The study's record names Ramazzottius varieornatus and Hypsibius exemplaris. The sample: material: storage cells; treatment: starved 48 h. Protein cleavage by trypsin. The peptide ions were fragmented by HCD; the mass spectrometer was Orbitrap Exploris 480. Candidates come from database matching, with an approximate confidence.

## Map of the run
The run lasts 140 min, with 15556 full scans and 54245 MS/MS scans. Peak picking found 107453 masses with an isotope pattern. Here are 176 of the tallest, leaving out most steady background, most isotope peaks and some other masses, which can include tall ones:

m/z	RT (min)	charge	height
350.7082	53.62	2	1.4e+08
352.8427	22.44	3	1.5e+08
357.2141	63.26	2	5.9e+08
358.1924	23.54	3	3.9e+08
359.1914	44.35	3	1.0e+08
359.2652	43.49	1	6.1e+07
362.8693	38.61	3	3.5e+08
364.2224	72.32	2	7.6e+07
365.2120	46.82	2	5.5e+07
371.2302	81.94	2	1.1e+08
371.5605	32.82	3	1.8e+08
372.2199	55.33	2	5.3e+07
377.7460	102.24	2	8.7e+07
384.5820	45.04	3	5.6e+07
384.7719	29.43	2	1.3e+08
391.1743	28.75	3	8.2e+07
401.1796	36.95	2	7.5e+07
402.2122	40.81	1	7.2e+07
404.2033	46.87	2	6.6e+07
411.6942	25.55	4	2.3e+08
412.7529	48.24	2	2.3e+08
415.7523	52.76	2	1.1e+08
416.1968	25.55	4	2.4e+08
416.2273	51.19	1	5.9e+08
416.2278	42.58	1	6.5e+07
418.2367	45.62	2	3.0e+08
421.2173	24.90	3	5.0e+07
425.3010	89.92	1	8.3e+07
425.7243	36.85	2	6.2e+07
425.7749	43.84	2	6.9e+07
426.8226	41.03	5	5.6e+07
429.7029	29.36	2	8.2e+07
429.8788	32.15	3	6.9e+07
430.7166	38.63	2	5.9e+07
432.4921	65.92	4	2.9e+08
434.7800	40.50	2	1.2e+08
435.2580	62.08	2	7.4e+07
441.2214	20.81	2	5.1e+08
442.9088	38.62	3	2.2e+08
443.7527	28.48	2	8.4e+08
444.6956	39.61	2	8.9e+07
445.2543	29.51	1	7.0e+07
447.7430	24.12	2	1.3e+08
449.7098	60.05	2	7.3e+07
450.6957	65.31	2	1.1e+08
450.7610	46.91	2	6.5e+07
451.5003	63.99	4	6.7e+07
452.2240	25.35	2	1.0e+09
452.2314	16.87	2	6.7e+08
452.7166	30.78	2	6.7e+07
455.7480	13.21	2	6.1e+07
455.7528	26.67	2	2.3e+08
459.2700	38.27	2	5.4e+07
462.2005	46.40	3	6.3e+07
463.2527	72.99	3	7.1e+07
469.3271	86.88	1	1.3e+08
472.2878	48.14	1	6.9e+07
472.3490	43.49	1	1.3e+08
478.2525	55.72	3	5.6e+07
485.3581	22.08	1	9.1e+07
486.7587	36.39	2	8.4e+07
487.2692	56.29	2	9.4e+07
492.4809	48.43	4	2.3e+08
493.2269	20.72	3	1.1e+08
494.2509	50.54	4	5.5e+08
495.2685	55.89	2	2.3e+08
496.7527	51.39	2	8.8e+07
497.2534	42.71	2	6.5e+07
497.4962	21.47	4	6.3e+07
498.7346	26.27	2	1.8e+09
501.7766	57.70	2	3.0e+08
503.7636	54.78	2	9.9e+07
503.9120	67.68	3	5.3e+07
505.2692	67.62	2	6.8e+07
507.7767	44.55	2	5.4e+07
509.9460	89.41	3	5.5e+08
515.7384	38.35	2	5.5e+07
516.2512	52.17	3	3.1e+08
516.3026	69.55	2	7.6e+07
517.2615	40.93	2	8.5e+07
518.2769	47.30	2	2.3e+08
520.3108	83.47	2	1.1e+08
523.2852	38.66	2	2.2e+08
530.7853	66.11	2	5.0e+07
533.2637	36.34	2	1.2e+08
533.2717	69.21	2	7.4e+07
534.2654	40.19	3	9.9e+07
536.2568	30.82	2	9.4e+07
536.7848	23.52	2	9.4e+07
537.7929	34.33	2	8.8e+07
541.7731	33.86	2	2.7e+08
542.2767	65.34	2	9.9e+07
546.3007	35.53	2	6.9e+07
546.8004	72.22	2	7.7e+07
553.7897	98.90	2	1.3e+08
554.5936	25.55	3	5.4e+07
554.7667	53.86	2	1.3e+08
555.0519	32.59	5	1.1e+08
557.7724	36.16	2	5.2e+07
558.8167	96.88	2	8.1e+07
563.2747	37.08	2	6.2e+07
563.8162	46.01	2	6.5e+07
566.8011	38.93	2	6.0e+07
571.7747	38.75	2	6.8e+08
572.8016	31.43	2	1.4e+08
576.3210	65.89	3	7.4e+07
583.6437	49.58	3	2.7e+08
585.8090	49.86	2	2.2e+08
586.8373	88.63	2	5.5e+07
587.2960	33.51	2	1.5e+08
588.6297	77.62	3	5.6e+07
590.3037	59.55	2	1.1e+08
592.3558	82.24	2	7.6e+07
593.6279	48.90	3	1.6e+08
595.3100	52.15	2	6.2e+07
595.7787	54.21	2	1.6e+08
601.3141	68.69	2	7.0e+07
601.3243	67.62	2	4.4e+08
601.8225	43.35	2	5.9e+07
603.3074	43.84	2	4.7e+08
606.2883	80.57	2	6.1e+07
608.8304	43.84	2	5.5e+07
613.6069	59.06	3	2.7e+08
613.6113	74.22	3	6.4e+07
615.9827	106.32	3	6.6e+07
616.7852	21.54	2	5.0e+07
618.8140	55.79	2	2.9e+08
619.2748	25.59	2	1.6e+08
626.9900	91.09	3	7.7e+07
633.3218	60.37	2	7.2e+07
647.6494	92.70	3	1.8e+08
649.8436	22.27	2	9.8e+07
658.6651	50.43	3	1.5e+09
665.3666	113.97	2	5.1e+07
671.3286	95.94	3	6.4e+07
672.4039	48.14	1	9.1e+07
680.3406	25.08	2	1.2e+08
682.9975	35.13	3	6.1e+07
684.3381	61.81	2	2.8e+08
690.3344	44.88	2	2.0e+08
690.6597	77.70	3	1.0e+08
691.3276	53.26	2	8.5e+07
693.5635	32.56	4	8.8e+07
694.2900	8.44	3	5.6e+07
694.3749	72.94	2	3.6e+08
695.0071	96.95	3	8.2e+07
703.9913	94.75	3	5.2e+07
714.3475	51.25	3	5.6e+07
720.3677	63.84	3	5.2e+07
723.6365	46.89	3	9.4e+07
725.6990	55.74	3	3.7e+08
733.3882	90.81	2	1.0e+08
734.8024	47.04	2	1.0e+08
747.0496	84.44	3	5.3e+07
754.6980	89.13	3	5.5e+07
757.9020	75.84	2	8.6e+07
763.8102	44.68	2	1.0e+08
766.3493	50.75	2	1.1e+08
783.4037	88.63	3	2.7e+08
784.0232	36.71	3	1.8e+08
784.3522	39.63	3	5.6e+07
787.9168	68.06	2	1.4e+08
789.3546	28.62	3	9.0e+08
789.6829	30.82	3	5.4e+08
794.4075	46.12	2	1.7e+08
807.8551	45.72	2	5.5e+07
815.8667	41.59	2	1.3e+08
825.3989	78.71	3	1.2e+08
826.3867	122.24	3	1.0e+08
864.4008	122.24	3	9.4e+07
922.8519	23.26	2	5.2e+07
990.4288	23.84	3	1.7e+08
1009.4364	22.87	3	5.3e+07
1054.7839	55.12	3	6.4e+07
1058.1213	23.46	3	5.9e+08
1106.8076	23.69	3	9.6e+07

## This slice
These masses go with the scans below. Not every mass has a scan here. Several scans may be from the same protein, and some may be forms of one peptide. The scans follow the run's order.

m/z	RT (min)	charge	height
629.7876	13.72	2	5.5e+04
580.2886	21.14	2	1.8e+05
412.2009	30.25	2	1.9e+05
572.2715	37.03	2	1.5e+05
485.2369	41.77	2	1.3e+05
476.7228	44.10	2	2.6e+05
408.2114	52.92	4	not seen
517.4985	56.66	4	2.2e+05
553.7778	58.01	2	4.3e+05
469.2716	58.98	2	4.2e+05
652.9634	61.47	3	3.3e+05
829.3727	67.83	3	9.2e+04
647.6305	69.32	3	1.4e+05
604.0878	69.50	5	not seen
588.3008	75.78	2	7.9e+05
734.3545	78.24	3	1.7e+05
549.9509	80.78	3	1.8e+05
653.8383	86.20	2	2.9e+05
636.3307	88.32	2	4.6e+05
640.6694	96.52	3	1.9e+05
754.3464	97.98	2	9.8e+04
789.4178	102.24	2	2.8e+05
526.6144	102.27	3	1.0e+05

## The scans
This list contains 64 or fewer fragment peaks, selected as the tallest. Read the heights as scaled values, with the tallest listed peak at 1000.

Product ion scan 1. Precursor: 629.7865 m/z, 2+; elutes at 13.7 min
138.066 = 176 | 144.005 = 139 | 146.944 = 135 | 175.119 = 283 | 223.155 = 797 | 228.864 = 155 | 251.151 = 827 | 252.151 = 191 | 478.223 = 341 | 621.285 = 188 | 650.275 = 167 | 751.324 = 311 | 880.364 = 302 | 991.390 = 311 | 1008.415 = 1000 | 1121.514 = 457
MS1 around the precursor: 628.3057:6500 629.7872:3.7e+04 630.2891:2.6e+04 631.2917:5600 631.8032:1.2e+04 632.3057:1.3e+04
Proposed peptides:
  HLQETGDSTDR (99%)
Peak labels:
y1 175.119
a2 223.155
b2 251.151
y4 478.223
y6 650.275
y7 751.324
y8 880.364
y9-NH3 991.390
y9 1008.415
y10 1121.514

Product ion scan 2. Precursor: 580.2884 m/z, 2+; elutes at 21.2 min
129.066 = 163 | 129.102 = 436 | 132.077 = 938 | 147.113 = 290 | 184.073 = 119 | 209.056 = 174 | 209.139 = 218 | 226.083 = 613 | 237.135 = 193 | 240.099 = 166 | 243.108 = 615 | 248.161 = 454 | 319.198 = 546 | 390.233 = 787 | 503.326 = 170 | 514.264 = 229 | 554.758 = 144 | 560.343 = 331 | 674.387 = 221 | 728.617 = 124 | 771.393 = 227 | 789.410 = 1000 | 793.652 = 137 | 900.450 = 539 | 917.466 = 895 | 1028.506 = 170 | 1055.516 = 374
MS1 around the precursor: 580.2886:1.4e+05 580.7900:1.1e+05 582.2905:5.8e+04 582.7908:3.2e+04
Proposed peptides:
  NQQDNGLAATK (99%)
Peak labels:
y1-H2O 129.102
y1 147.113
b2-NH3 226.083
b2 243.108
y2 248.161
y3 319.198
y4 390.233
y5 503.326
y10-H2O²⁺ 514.264
y6 560.343
y7 674.387
y8-H2O 771.393
y8 789.410
y9-NH3 900.450
y9 917.466
y10-NH3 1028.506

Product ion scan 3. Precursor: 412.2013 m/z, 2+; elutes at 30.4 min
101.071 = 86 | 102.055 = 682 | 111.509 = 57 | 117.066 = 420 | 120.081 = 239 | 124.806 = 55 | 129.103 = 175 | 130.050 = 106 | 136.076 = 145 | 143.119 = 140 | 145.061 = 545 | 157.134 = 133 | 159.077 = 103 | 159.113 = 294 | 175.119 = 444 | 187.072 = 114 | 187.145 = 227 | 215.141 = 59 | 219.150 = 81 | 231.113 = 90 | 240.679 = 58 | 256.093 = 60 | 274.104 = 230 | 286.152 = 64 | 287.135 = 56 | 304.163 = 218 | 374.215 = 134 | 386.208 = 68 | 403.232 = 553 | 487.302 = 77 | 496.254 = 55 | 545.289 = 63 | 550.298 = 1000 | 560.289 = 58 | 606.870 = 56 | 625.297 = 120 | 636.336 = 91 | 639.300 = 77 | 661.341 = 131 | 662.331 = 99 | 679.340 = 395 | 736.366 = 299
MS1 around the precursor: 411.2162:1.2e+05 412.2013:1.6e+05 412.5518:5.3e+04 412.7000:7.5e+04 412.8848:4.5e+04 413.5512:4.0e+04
Proposed peptides:
  SGEFVER (99%)
Peak labels:
imm E 102.055
a2 117.066
imm F 120.081
b2 145.061
GE-CO internal 159.077
y1 175.119
GE internal 187.072
b3-H2O 256.093
b3 274.104
y2-H2O 286.152
y2-NH3 287.135
y2 304.163
y3-NH3 386.208
y3 403.232
y4 550.298
y5-H2O 661.341
y5 679.340
y6 736.366

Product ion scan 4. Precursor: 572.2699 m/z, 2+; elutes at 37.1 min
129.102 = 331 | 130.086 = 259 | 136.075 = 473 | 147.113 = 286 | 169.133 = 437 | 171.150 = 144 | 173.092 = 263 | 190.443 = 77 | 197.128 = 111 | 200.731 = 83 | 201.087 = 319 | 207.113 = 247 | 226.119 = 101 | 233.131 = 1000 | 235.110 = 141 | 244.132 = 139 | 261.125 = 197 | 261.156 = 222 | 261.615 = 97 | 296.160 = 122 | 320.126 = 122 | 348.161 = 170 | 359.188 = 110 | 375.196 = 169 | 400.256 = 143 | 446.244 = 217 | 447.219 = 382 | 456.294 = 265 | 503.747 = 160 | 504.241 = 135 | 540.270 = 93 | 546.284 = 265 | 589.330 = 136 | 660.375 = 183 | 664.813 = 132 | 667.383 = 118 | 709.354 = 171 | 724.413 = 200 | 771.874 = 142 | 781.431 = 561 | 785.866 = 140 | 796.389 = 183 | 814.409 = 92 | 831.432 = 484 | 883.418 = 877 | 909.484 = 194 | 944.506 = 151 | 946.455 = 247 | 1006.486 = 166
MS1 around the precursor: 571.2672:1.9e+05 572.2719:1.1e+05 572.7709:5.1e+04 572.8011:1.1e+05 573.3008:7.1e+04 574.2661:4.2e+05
Proposed peptides:
  M(ox)ISSYVGENK (99%)
Peak labels:
y1-H2O 129.102
y1-NH3 130.086
imm Y 136.075
y1 147.113
b2-CH4SO 197.128
a2 233.131
y2-NH3 244.132
b2 261.125
y2 261.156
b3 348.161
y4 447.219
precursor-CH4SO²⁺ 540.270
y5 546.284
y6 709.354
y7 796.389
y8 883.418

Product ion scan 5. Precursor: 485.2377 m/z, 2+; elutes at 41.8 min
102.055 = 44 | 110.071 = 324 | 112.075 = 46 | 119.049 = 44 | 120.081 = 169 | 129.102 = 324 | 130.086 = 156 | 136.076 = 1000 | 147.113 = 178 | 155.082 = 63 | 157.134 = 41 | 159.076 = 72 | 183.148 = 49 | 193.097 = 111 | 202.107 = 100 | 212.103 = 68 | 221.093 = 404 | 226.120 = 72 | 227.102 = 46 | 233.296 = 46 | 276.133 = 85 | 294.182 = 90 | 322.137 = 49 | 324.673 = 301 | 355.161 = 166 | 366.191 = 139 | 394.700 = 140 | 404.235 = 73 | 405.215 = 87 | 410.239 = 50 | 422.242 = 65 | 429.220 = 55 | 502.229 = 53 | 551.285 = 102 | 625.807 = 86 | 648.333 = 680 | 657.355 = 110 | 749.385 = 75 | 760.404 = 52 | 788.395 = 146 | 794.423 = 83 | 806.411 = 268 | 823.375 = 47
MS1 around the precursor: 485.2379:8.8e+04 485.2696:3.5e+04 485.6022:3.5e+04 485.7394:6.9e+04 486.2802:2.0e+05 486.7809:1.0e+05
Proposed peptides:
  YGTPEQFK (99%)
Peak labels:
imm E 102.055
imm F 120.081
y1-H2O 129.102
y1-NH3 130.086
imm Y 136.076
y1 147.113
GT internal 159.076
a2 193.097
b2 221.093
PE internal 227.102
QF internal 276.133
y2 294.182
b3 322.137
y5²⁺ 324.673
PEQ internal 355.161
y6-H2O²⁺ 366.191
y7-H2O²⁺ 394.700
y3-NH3 405.215
y3 422.242
PEQF internal 502.229
y4 551.285
y5 648.333
y6 749.385
y7-H2O 788.395
y7 806.411
b7 823.375

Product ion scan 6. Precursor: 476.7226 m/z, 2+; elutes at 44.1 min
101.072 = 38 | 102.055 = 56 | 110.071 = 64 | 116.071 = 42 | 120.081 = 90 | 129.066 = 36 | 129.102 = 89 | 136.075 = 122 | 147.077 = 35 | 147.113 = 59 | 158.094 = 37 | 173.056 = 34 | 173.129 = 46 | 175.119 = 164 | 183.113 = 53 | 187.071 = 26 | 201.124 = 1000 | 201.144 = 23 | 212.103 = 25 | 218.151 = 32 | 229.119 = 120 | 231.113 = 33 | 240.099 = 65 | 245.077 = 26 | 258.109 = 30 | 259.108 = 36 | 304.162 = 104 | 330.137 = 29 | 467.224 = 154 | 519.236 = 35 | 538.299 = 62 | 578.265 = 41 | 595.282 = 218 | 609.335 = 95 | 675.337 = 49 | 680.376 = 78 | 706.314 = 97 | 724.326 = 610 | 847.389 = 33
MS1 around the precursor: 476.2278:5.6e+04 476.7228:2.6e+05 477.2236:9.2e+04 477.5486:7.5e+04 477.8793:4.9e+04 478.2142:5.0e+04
Proposed peptides:
  DIEQYER (90%)
Peak labels:
imm Q 101.072
imm E 102.055
imm Y 136.075
y1-NH3 158.094
y1 175.119
a2 201.124
b2 229.119
EQ-H2O internal 240.099
EQ internal 258.109
y2 304.162
y3 467.224
y4 595.282
y5-H2O 706.314
y5 724.326

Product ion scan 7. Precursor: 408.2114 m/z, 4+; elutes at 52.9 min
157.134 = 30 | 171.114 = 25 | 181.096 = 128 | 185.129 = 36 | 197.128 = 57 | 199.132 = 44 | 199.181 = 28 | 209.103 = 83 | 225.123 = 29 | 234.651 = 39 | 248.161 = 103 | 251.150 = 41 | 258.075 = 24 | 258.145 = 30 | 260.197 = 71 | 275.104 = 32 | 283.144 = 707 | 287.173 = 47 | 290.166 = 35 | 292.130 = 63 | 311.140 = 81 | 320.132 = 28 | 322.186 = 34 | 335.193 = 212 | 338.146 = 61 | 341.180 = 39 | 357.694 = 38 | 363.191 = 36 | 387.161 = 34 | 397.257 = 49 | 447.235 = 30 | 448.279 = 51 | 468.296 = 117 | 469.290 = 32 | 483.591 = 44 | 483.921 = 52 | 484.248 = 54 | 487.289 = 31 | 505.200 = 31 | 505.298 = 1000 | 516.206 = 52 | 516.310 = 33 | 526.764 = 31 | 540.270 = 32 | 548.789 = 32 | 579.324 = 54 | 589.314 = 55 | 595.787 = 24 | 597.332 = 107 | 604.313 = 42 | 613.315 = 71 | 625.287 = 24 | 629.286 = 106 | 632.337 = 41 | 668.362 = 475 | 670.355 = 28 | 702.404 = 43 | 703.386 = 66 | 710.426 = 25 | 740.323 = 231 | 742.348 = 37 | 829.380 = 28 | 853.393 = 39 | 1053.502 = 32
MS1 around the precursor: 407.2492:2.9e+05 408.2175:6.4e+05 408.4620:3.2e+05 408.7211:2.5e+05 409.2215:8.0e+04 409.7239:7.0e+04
Proposed peptides:
  YQLERDDLEAHIK (99%)
Peak labels:
y3²⁺ 199.132
y4²⁺ 234.651
y2 260.197
b2-NH3 275.104
y5-H2O²⁺ 290.166
b2 292.130
y3 397.257
y4 468.296
y9-NH3²⁺ 540.270
y9²⁺ 548.789
y5-H2O 579.324
y5 597.332
y10-H2O²⁺ 604.313
y10²⁺ 613.315
y6 710.426
Likely also present: FYGISTK [z=2] - y2 248.161, b2 311.140, y3 335.193, y4 448.279, y5 505.298, y6 668.362

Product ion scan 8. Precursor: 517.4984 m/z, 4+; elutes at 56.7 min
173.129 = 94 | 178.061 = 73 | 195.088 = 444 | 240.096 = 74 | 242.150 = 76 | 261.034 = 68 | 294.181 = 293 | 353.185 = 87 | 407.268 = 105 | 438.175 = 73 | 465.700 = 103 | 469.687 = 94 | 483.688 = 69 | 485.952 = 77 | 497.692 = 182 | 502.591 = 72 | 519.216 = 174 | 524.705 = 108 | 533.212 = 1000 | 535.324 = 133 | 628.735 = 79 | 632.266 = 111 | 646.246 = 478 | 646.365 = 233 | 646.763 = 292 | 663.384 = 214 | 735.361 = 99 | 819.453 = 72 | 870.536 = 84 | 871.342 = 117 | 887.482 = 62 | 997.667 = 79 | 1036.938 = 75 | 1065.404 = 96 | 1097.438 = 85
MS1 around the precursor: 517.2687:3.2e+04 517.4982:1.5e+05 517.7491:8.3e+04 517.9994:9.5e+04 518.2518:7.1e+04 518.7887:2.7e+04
Proposed peptides:
  GHNESM(ox)QHGAPEIQQLFK (90%)
Peak labels:
b2 195.088
IQ internal 242.150
y2 294.181
y3 407.268
b4 438.175
b9²⁺ 497.692
b10-NH3²⁺ 524.705
b10²⁺ 533.212
y4 535.324
y5-NH3 646.365
y5 663.384
b10 1065.404

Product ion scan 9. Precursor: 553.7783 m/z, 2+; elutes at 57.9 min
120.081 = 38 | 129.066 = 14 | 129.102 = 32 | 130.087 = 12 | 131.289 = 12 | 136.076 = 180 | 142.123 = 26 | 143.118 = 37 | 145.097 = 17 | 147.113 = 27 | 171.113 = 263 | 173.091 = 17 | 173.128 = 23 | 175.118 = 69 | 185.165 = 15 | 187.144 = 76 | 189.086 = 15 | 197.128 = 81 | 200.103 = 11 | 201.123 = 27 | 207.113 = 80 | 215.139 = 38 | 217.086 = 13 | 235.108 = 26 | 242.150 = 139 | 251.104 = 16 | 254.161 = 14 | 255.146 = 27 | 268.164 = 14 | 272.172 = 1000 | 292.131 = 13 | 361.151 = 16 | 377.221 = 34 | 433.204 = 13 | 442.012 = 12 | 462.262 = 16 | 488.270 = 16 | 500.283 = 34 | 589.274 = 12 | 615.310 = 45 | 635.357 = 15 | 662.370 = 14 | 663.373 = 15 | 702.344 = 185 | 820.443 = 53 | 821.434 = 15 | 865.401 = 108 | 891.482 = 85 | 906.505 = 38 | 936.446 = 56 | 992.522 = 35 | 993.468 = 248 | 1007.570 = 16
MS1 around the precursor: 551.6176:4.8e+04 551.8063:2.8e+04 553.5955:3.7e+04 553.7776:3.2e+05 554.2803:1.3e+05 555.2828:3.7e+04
Proposed peptides:
  IGAYSDLDPR (99%)
Peak labels:
GA internal 129.066
imm Y 136.076
a2 143.118
b2 171.113
y1 175.118
AY-CO internal 207.113
AY internal 235.108
b3 242.150
YS internal 251.104
y2-H2O 254.161
y2-NH3 255.146
y2 272.172
GAY internal 292.131
y7²⁺ 433.204
y4 500.283
y5 615.310
y6 702.344
y7 865.401
y8 936.446
y9 993.468

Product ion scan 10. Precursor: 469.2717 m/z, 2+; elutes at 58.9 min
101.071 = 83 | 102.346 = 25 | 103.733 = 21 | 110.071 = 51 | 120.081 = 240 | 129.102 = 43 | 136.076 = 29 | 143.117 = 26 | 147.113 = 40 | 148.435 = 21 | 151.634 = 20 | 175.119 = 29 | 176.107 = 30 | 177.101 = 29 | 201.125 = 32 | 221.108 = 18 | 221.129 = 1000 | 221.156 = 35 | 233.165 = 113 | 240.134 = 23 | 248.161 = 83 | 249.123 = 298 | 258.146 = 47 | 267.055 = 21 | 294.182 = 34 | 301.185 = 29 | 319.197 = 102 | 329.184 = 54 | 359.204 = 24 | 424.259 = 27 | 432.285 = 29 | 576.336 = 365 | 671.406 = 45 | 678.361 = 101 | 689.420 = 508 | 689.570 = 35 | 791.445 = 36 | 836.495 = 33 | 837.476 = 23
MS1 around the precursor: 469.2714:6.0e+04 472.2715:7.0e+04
Proposed peptides:
  TFIGSIATK (99%)
Peak labels:
imm F 120.081
y1-H2O 129.102
y1 147.113
SI internal 201.125
a2 221.129
IGS-H2O internal 240.134
y2 248.161
b2 249.123
IGS internal 258.146
y3-H2O 301.185
y3 319.197
GSIA internal 329.184
y4 432.285
y6 576.336
y7-H2O 671.406
y7 689.420
b8 791.445
y8 836.495

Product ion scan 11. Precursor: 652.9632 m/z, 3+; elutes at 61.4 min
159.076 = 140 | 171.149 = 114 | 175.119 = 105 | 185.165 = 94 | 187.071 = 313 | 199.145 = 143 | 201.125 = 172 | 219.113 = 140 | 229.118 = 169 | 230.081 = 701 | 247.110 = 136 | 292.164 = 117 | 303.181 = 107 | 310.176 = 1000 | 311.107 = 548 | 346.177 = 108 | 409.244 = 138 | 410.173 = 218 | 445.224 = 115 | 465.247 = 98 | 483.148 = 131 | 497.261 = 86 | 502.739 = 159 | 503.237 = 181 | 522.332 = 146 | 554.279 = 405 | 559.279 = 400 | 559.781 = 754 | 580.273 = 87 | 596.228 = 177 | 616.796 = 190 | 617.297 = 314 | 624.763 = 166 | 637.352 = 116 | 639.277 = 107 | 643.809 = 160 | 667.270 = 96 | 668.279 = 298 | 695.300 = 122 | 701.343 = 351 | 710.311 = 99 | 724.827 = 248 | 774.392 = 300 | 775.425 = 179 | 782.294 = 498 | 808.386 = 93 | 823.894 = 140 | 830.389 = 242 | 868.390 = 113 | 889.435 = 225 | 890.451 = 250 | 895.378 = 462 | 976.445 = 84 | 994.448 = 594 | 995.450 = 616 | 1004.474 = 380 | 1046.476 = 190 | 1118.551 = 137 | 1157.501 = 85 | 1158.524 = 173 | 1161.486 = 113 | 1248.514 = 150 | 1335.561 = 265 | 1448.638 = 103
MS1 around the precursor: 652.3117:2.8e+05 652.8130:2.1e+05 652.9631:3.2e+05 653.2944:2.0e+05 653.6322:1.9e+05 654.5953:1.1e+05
Proposed peptides:
  YM(ox)VVLSSDSEEFGGHQR (99%)
Peak labels:
y1 175.119
b2-CH4SO 247.110
y2 303.181
b2 311.107
b3-CH4SO 346.177
b3 410.173
y4 497.261
y5 554.279
y11²⁺ 624.763
y12²⁺ 668.279
y6 701.343
y13²⁺ 724.827
y15²⁺ 823.894
y7 830.389
y9 1046.476
y10 1161.486
y11 1248.514
y12 1335.561
y13 1448.638

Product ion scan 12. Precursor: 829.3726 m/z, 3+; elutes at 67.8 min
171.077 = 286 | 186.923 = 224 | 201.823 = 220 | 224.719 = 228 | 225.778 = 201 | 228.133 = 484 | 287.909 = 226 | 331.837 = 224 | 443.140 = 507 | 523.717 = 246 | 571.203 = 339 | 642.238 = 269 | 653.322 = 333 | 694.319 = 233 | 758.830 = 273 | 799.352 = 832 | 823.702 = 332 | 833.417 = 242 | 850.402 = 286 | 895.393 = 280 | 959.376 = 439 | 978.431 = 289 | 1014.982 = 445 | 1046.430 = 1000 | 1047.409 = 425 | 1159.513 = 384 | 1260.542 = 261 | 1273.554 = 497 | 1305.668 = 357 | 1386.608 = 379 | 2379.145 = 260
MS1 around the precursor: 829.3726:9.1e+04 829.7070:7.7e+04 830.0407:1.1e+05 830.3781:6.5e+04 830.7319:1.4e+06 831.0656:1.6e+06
Proposed peptides:
  QSEDAGAQALELNLSC(cam)PHGM(ox)GER (90%)
Peak labels:
b4-NH3 443.140
y9²⁺ 523.717
b6-NH3 571.203
b7-NH3 642.238
y7 799.352
precursor-NH3³⁺ 823.702
y15²⁺ 850.402
y8-CH4SO 895.393
y8 959.376
y9 1046.430
y10 1159.513
y11 1273.554
y12 1386.608

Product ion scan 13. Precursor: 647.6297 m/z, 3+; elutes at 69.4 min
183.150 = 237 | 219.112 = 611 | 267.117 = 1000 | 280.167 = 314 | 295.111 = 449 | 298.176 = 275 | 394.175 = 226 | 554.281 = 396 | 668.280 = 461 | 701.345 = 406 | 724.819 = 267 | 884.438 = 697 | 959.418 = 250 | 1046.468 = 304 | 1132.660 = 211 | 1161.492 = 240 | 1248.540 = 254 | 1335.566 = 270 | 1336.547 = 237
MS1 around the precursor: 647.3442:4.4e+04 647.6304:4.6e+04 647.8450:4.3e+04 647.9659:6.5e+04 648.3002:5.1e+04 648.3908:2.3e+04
Compared with scan 11, this peptide measures about 16.00 Da lighter. The peaks in common include scan 11's y5, y6, y9, y10, y11, y12, y12²⁺ and y13²⁺. Shifted by that mass: scan 11's b2 to 295.111, b3 to 394.175.
Proposed peptides:
  YMVVLSSDSEEFGGHQR (99%)
Peak labels:
a2 267.117
b2 295.111
b3 394.175
y5 554.281
y12²⁺ 668.280
y6 701.345
y13²⁺ 724.819
y8 959.418
y9 1046.468
y10 1161.492
y11 1248.540
y12 1335.566

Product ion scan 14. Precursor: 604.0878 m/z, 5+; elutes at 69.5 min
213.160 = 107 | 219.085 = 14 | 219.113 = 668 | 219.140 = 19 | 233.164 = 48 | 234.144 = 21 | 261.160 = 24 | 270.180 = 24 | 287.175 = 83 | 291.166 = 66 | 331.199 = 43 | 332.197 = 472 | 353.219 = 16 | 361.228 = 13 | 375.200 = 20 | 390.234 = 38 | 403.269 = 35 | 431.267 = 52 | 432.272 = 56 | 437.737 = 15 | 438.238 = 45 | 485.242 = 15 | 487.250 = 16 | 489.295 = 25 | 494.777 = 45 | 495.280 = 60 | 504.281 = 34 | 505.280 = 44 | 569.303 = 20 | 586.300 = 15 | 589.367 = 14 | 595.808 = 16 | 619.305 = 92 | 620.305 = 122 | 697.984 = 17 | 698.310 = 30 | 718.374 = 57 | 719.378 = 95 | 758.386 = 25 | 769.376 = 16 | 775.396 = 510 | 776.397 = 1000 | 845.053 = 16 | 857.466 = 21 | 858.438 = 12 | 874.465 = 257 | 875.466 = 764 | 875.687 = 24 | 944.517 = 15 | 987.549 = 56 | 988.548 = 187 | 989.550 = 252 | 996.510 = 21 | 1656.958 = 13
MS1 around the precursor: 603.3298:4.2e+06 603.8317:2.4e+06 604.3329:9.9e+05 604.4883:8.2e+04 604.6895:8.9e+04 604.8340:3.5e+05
Proposed peptides: none found
A peptide near this m/z would explain some peaks: AFIVGVDNVGSK [z=2] - b2 219.113, y2 234.144, y3 291.166, b3 332.197, y4 390.234, b4 431.267, y5 504.281, y6 619.305, y7 718.374, y8 775.396, y9 874.465, y10 987.549

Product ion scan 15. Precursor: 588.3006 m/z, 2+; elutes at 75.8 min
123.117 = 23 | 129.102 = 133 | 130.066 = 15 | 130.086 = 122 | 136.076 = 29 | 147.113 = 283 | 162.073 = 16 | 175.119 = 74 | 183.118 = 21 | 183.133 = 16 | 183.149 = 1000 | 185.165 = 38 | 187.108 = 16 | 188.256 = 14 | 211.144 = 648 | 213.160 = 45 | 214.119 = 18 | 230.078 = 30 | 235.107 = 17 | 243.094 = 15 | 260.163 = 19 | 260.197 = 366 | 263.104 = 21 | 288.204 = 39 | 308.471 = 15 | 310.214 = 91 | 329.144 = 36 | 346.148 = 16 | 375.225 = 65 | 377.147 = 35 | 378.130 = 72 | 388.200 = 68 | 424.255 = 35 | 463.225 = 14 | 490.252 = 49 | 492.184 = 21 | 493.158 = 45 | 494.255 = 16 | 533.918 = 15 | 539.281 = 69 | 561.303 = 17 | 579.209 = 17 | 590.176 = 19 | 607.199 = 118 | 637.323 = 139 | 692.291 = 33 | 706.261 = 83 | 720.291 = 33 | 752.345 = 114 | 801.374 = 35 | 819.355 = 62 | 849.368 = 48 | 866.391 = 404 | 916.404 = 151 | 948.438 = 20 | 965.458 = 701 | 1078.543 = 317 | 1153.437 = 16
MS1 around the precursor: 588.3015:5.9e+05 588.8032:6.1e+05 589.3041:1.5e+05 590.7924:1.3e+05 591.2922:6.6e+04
Proposed peptides:
  PLVNDFDDIK (99%)
Peak labels:
y1-H2O 129.102
y1-NH3 130.086
y1 147.113
a2 183.149
LV-CO internal 185.165
b2 211.144
LV internal 213.160
VN internal 214.119
ND internal 230.078
DF-CO internal 235.107
y2 260.197
DF internal 263.104
b3 310.214
VND internal 329.144
y3 375.225
NDF internal 377.147
DFD internal 378.130
b4 424.255
y4 490.252
DFDD internal 493.158
b5 539.281
y5 637.323
y6 752.345
b7 801.374
y7-NH3 849.368
y7 866.391
b8 916.404
y8-NH3 948.438
y8 965.458
y9 1078.543

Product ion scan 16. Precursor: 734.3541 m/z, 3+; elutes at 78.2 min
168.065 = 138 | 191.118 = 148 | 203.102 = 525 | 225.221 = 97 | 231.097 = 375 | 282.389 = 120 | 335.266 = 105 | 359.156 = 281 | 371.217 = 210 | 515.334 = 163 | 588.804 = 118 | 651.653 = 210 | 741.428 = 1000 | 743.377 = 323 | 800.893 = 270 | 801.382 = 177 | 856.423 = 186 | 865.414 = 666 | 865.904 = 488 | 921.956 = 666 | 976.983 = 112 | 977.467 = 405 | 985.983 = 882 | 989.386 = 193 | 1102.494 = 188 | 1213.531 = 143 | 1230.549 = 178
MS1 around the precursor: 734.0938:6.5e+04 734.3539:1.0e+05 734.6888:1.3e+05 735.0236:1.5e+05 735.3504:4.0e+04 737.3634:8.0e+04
Proposed peptides:
  TEQLEDGRWTEDPEQLVR (90%)
Peak labels:
a2 203.102
b2 231.097
b3 359.156
y6²⁺ 371.217
y4 515.334
y6 741.428
y12²⁺ 743.377
y13²⁺ 800.893
y14²⁺ 865.414
y15²⁺ 921.956
y16-H2O²⁺ 976.983
y16-NH3²⁺ 977.467
y16²⁺ 985.983

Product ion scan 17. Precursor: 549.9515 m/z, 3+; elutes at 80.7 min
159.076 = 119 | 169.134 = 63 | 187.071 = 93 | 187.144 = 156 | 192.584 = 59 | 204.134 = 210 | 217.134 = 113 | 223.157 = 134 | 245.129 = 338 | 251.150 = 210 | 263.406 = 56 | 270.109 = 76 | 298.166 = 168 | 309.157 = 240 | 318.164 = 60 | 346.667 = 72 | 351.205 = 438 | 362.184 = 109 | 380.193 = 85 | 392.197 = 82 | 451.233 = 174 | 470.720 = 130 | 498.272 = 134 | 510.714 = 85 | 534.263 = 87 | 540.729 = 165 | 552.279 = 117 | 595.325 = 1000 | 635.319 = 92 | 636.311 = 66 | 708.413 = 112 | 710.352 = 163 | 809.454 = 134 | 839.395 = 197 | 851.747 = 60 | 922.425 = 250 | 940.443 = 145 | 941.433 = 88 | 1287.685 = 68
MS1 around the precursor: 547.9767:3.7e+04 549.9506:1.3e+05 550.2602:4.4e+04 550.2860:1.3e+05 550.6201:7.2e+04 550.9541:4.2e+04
Proposed peptides:
  HLEATTGETLPFFGK (99%)
Peak labels:
TG internal 159.076
GE internal 187.071
y2 204.134
PF-CO internal 217.134
a2 223.157
PF internal 245.129
b2 251.150
y5²⁺ 298.166
b6-H2O²⁺ 318.164
b7-H2O²⁺ 346.667
y3 351.205
b3-H2O 362.184
b3 380.193
PFF internal 392.197
b4 451.233
b9²⁺ 470.720
y4 498.272
b5-H2O 534.263
b5 552.279
y5 595.325
b6-H2O 635.319
y6 708.413
b7 710.352
y7 809.454
b8 839.395
b9-H2O 922.425
b9 940.443

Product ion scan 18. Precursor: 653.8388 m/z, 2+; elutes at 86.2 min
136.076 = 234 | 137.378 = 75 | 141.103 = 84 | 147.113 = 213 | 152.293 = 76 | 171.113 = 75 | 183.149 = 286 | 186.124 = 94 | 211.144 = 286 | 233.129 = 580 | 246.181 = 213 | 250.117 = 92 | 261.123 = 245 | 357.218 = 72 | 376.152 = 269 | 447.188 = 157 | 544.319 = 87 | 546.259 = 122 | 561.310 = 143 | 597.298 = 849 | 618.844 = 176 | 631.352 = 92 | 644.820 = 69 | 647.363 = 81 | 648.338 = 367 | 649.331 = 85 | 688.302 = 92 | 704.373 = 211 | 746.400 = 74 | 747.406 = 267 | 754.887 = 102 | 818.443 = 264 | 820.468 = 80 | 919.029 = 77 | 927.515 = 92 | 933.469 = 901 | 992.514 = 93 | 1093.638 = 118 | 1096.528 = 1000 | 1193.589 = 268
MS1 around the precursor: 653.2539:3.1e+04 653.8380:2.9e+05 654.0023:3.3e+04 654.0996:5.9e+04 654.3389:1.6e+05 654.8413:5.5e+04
Proposed peptides:
  LPYDAVSWEVK (99%)
Peak labels:
imm Y 136.076
y1 147.113
AV internal 171.113
a2 183.149
b2 211.144
PY-CO internal 233.129
y2 246.181
PY internal 261.123
y3-H2O 357.218
PYD internal 376.152
PYDA internal 447.188
PYDAV internal 546.259
y4 561.310
y10²⁺ 597.298
y5 648.338
y6 747.406
y7 818.443
y8 933.469
y9 1096.528
y10 1193.589

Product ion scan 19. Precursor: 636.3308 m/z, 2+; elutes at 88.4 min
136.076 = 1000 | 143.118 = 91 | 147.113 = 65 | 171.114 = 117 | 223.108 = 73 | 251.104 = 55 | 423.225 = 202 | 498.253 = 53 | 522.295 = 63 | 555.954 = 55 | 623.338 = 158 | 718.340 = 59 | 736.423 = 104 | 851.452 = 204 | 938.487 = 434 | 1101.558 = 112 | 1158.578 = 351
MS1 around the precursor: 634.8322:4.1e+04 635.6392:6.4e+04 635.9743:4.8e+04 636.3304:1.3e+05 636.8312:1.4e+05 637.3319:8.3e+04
Proposed peptides:
  LGYSDITVFEK (99%)
Peak labels:
imm Y 136.076
a2 143.118
y1 147.113
b2 171.114
YS-CO internal 223.108
YS internal 251.104
y3 423.225
y4 522.295
y5 623.338
y6 736.423
y7 851.452
y8 938.487
y9 1101.558
y10 1158.578

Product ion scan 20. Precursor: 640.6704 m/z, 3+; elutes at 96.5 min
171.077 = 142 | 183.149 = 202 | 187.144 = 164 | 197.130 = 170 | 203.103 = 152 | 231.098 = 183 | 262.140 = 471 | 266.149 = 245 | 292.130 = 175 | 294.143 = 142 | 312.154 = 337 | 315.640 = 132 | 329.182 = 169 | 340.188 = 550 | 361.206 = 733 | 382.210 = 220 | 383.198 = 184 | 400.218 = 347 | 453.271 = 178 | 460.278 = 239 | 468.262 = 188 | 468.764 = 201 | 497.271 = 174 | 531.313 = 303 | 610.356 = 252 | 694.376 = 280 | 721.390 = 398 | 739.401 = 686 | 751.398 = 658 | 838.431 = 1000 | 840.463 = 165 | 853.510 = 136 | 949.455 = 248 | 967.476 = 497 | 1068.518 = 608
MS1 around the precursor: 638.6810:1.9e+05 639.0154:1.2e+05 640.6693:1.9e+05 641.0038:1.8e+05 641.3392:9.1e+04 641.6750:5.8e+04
Proposed peptides:
  QSLAPLELTESGYAVVDK (99%)
Peak labels:
TE-CO internal 203.103
TE internal 231.098
y2 262.140
GYA internal 292.130
b3-NH3 312.154
b3 329.182
PLE internal 340.188
y3 361.206
b4-H2O 382.210
b4 400.218
PLEL internal 453.271
y4 460.278
b5 497.271
y5 531.313
b6 610.356
y6 694.376
b7-H2O 721.390
b7 739.401
y7 751.398
y8 838.431
y9-H2O 949.455
y9 967.476
y10 1068.518

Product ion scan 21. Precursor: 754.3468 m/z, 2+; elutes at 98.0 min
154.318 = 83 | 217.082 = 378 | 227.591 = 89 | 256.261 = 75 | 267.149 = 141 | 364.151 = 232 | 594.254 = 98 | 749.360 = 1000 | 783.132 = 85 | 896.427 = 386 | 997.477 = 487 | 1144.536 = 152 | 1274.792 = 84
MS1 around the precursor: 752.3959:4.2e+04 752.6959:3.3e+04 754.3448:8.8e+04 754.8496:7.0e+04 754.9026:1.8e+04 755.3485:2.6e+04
Proposed peptides:
  SEFFTFPEGYAGR (90%)
Peak labels:
b2 217.082
b3 364.151
b5-H2O 594.254
y7 749.360
y8 896.427
y9 997.477
y10 1144.536

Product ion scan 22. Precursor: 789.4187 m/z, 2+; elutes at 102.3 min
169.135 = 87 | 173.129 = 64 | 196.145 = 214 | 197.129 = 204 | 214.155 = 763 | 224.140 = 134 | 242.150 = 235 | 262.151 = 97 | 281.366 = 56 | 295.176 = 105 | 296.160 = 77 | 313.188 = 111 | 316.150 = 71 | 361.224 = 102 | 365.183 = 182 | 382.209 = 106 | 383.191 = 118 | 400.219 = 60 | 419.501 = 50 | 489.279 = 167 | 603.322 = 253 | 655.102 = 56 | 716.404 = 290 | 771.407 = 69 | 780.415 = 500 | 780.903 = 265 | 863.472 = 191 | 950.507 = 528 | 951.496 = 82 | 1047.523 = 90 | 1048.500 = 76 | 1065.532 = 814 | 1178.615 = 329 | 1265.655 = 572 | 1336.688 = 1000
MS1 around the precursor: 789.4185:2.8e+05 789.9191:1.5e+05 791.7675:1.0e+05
Proposed peptides:
  QIASLDSFLNGAVSR (99%)
Peak labels:
a2 214.155
b2-H2O 224.140
b2 242.150
y2 262.151
b3-H2O 295.176
b3-NH3 296.160
b3 313.188
SLD internal 316.150
y3 361.224
b4-H2O 382.209
b4-NH3 383.191
b4 400.219
y5 489.279
y6 603.322
y7 716.404
precursor-H2O²⁺ 780.415
precursor-NH3²⁺ 780.903
y8 863.472
y9 950.507
y10-H2O 1047.523
y10-NH3 1048.500
y10 1065.532
y11 1178.615
y12 1265.655
y13 1336.688

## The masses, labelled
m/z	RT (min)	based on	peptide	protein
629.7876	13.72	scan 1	HLQETGDSTDR	Dihydropyrimidine dehydrogenase [NADP(+)] (A0A1D1VBV4)
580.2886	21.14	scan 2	NQQDNGLAATK	Dihydropyrimidine dehydrogenase [NADP(+)] (A0A1D1VBV4)
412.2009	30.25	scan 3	SGEFVER	1,4-alpha-glucan branching enzyme (A0A1D1VYZ5)
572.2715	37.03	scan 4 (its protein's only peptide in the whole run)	M(ox)ISSYVGENK	Succinyl-CoA:3-ketoacid-coenzyme A transferase (A0A1D1VHX9) (rests on one peptide)
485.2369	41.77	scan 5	YGTPEQFK	1,4-alpha-glucan branching enzyme (A0A1D1VYZ5)
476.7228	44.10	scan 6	DIEQYER	1,4-alpha-glucan branching enzyme (A0A1D1VYZ5)
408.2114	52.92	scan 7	YQLERDDLEAHIK	Dihydropyrimidine dehydrogenase [NADP(+)] (A0A1D1VBV4)
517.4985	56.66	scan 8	GHNESM(ox)QHGAPEIQQLFK	1,4-alpha-glucan branching enzyme (A0A1D1VYZ5)
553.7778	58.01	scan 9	IGAYSDLDPR	Dihydropyrimidine dehydrogenase [NADP(+)] (A0A1D1VBV4)
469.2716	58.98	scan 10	TFIGSIATK	Dihydropyrimidine dehydrogenase [NADP(+)] (A0A1D1VBV4)
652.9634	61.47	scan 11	YM(ox)VVLSSDSEEFGGHQR	1,4-alpha-glucan branching enzyme (A0A1D1VYZ5)
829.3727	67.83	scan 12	QSEDAGAQALELNLSC(cam)PHGM(ox)GER	Dihydropyrimidine dehydrogenase [NADP(+)] (A0A1D1VBV4)
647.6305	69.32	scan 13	YMVVLSSDSEEFGGHQR	1,4-alpha-glucan branching enzyme (A0A1D1VYZ5)
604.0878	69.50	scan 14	unknown	-
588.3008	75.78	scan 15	PLVNDFDDIK	Dihydropyrimidine dehydrogenase [NADP(+)] (A0A1D1VBV4)
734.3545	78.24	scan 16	TEQLEDGRWTEDPEQLVR	Dihydropyrimidine dehydrogenase [NADP(+)] (A0A1D1VBV4)
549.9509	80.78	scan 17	HLEATTGETLPFFGK	Dihydropyrimidine dehydrogenase [NADP(+)] (A0A1D1VBV4)
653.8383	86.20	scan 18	LPYDAVSWEVK	Dihydropyrimidine dehydrogenase [NADP(+)] (A0A1D1VBV4)
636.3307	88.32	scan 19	LGYSDITVFEK	Dihydropyrimidine dehydrogenase [NADP(+)] (A0A1D1VBV4)
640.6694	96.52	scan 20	QSLAPLELTESGYAVVDK	Dihydropyrimidine dehydrogenase [NADP(+)] (A0A1D1VBV4)
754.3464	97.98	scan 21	SEFFTFPEGYAGR	1,4-alpha-glucan branching enzyme (A0A1D1VYZ5)
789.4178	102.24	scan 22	QIASLDSFLNGAVSR	Dihydropyrimidine dehydrogenase [NADP(+)] (A0A1D1VBV4)
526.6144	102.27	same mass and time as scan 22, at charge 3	QIASLDSFLNGAVSR	Dihydropyrimidine dehydrogenase [NADP(+)] (A0A1D1VBV4)

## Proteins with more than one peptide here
- Scans 1, 2, 7, 9, 10, 12, 15, 16, 17, 18, 19, 20 and 22: 13 peptides of Dihydropyrimidine dehydrogenase [NADP(+)] (RvY_09459-1, A0A1D1VBV4). These scans cover residues 55-64, 100-108, 208-218, 235-245, 410-427, 448-465, 656-678, 867-894, 908-918, 927-951 and 1031-1041 of its 1054 residues.
- Scans 3, 5, 6, 8, 11, 13 and 21: 6 peptides of 1,4-alpha-glucan branching enzyme (RvY_14214-1, A0A1D1VYZ5). These scans cover residues 12-29, 54-60, 146-152, 263-270, 647-663 and 668-680 of its 700 residues.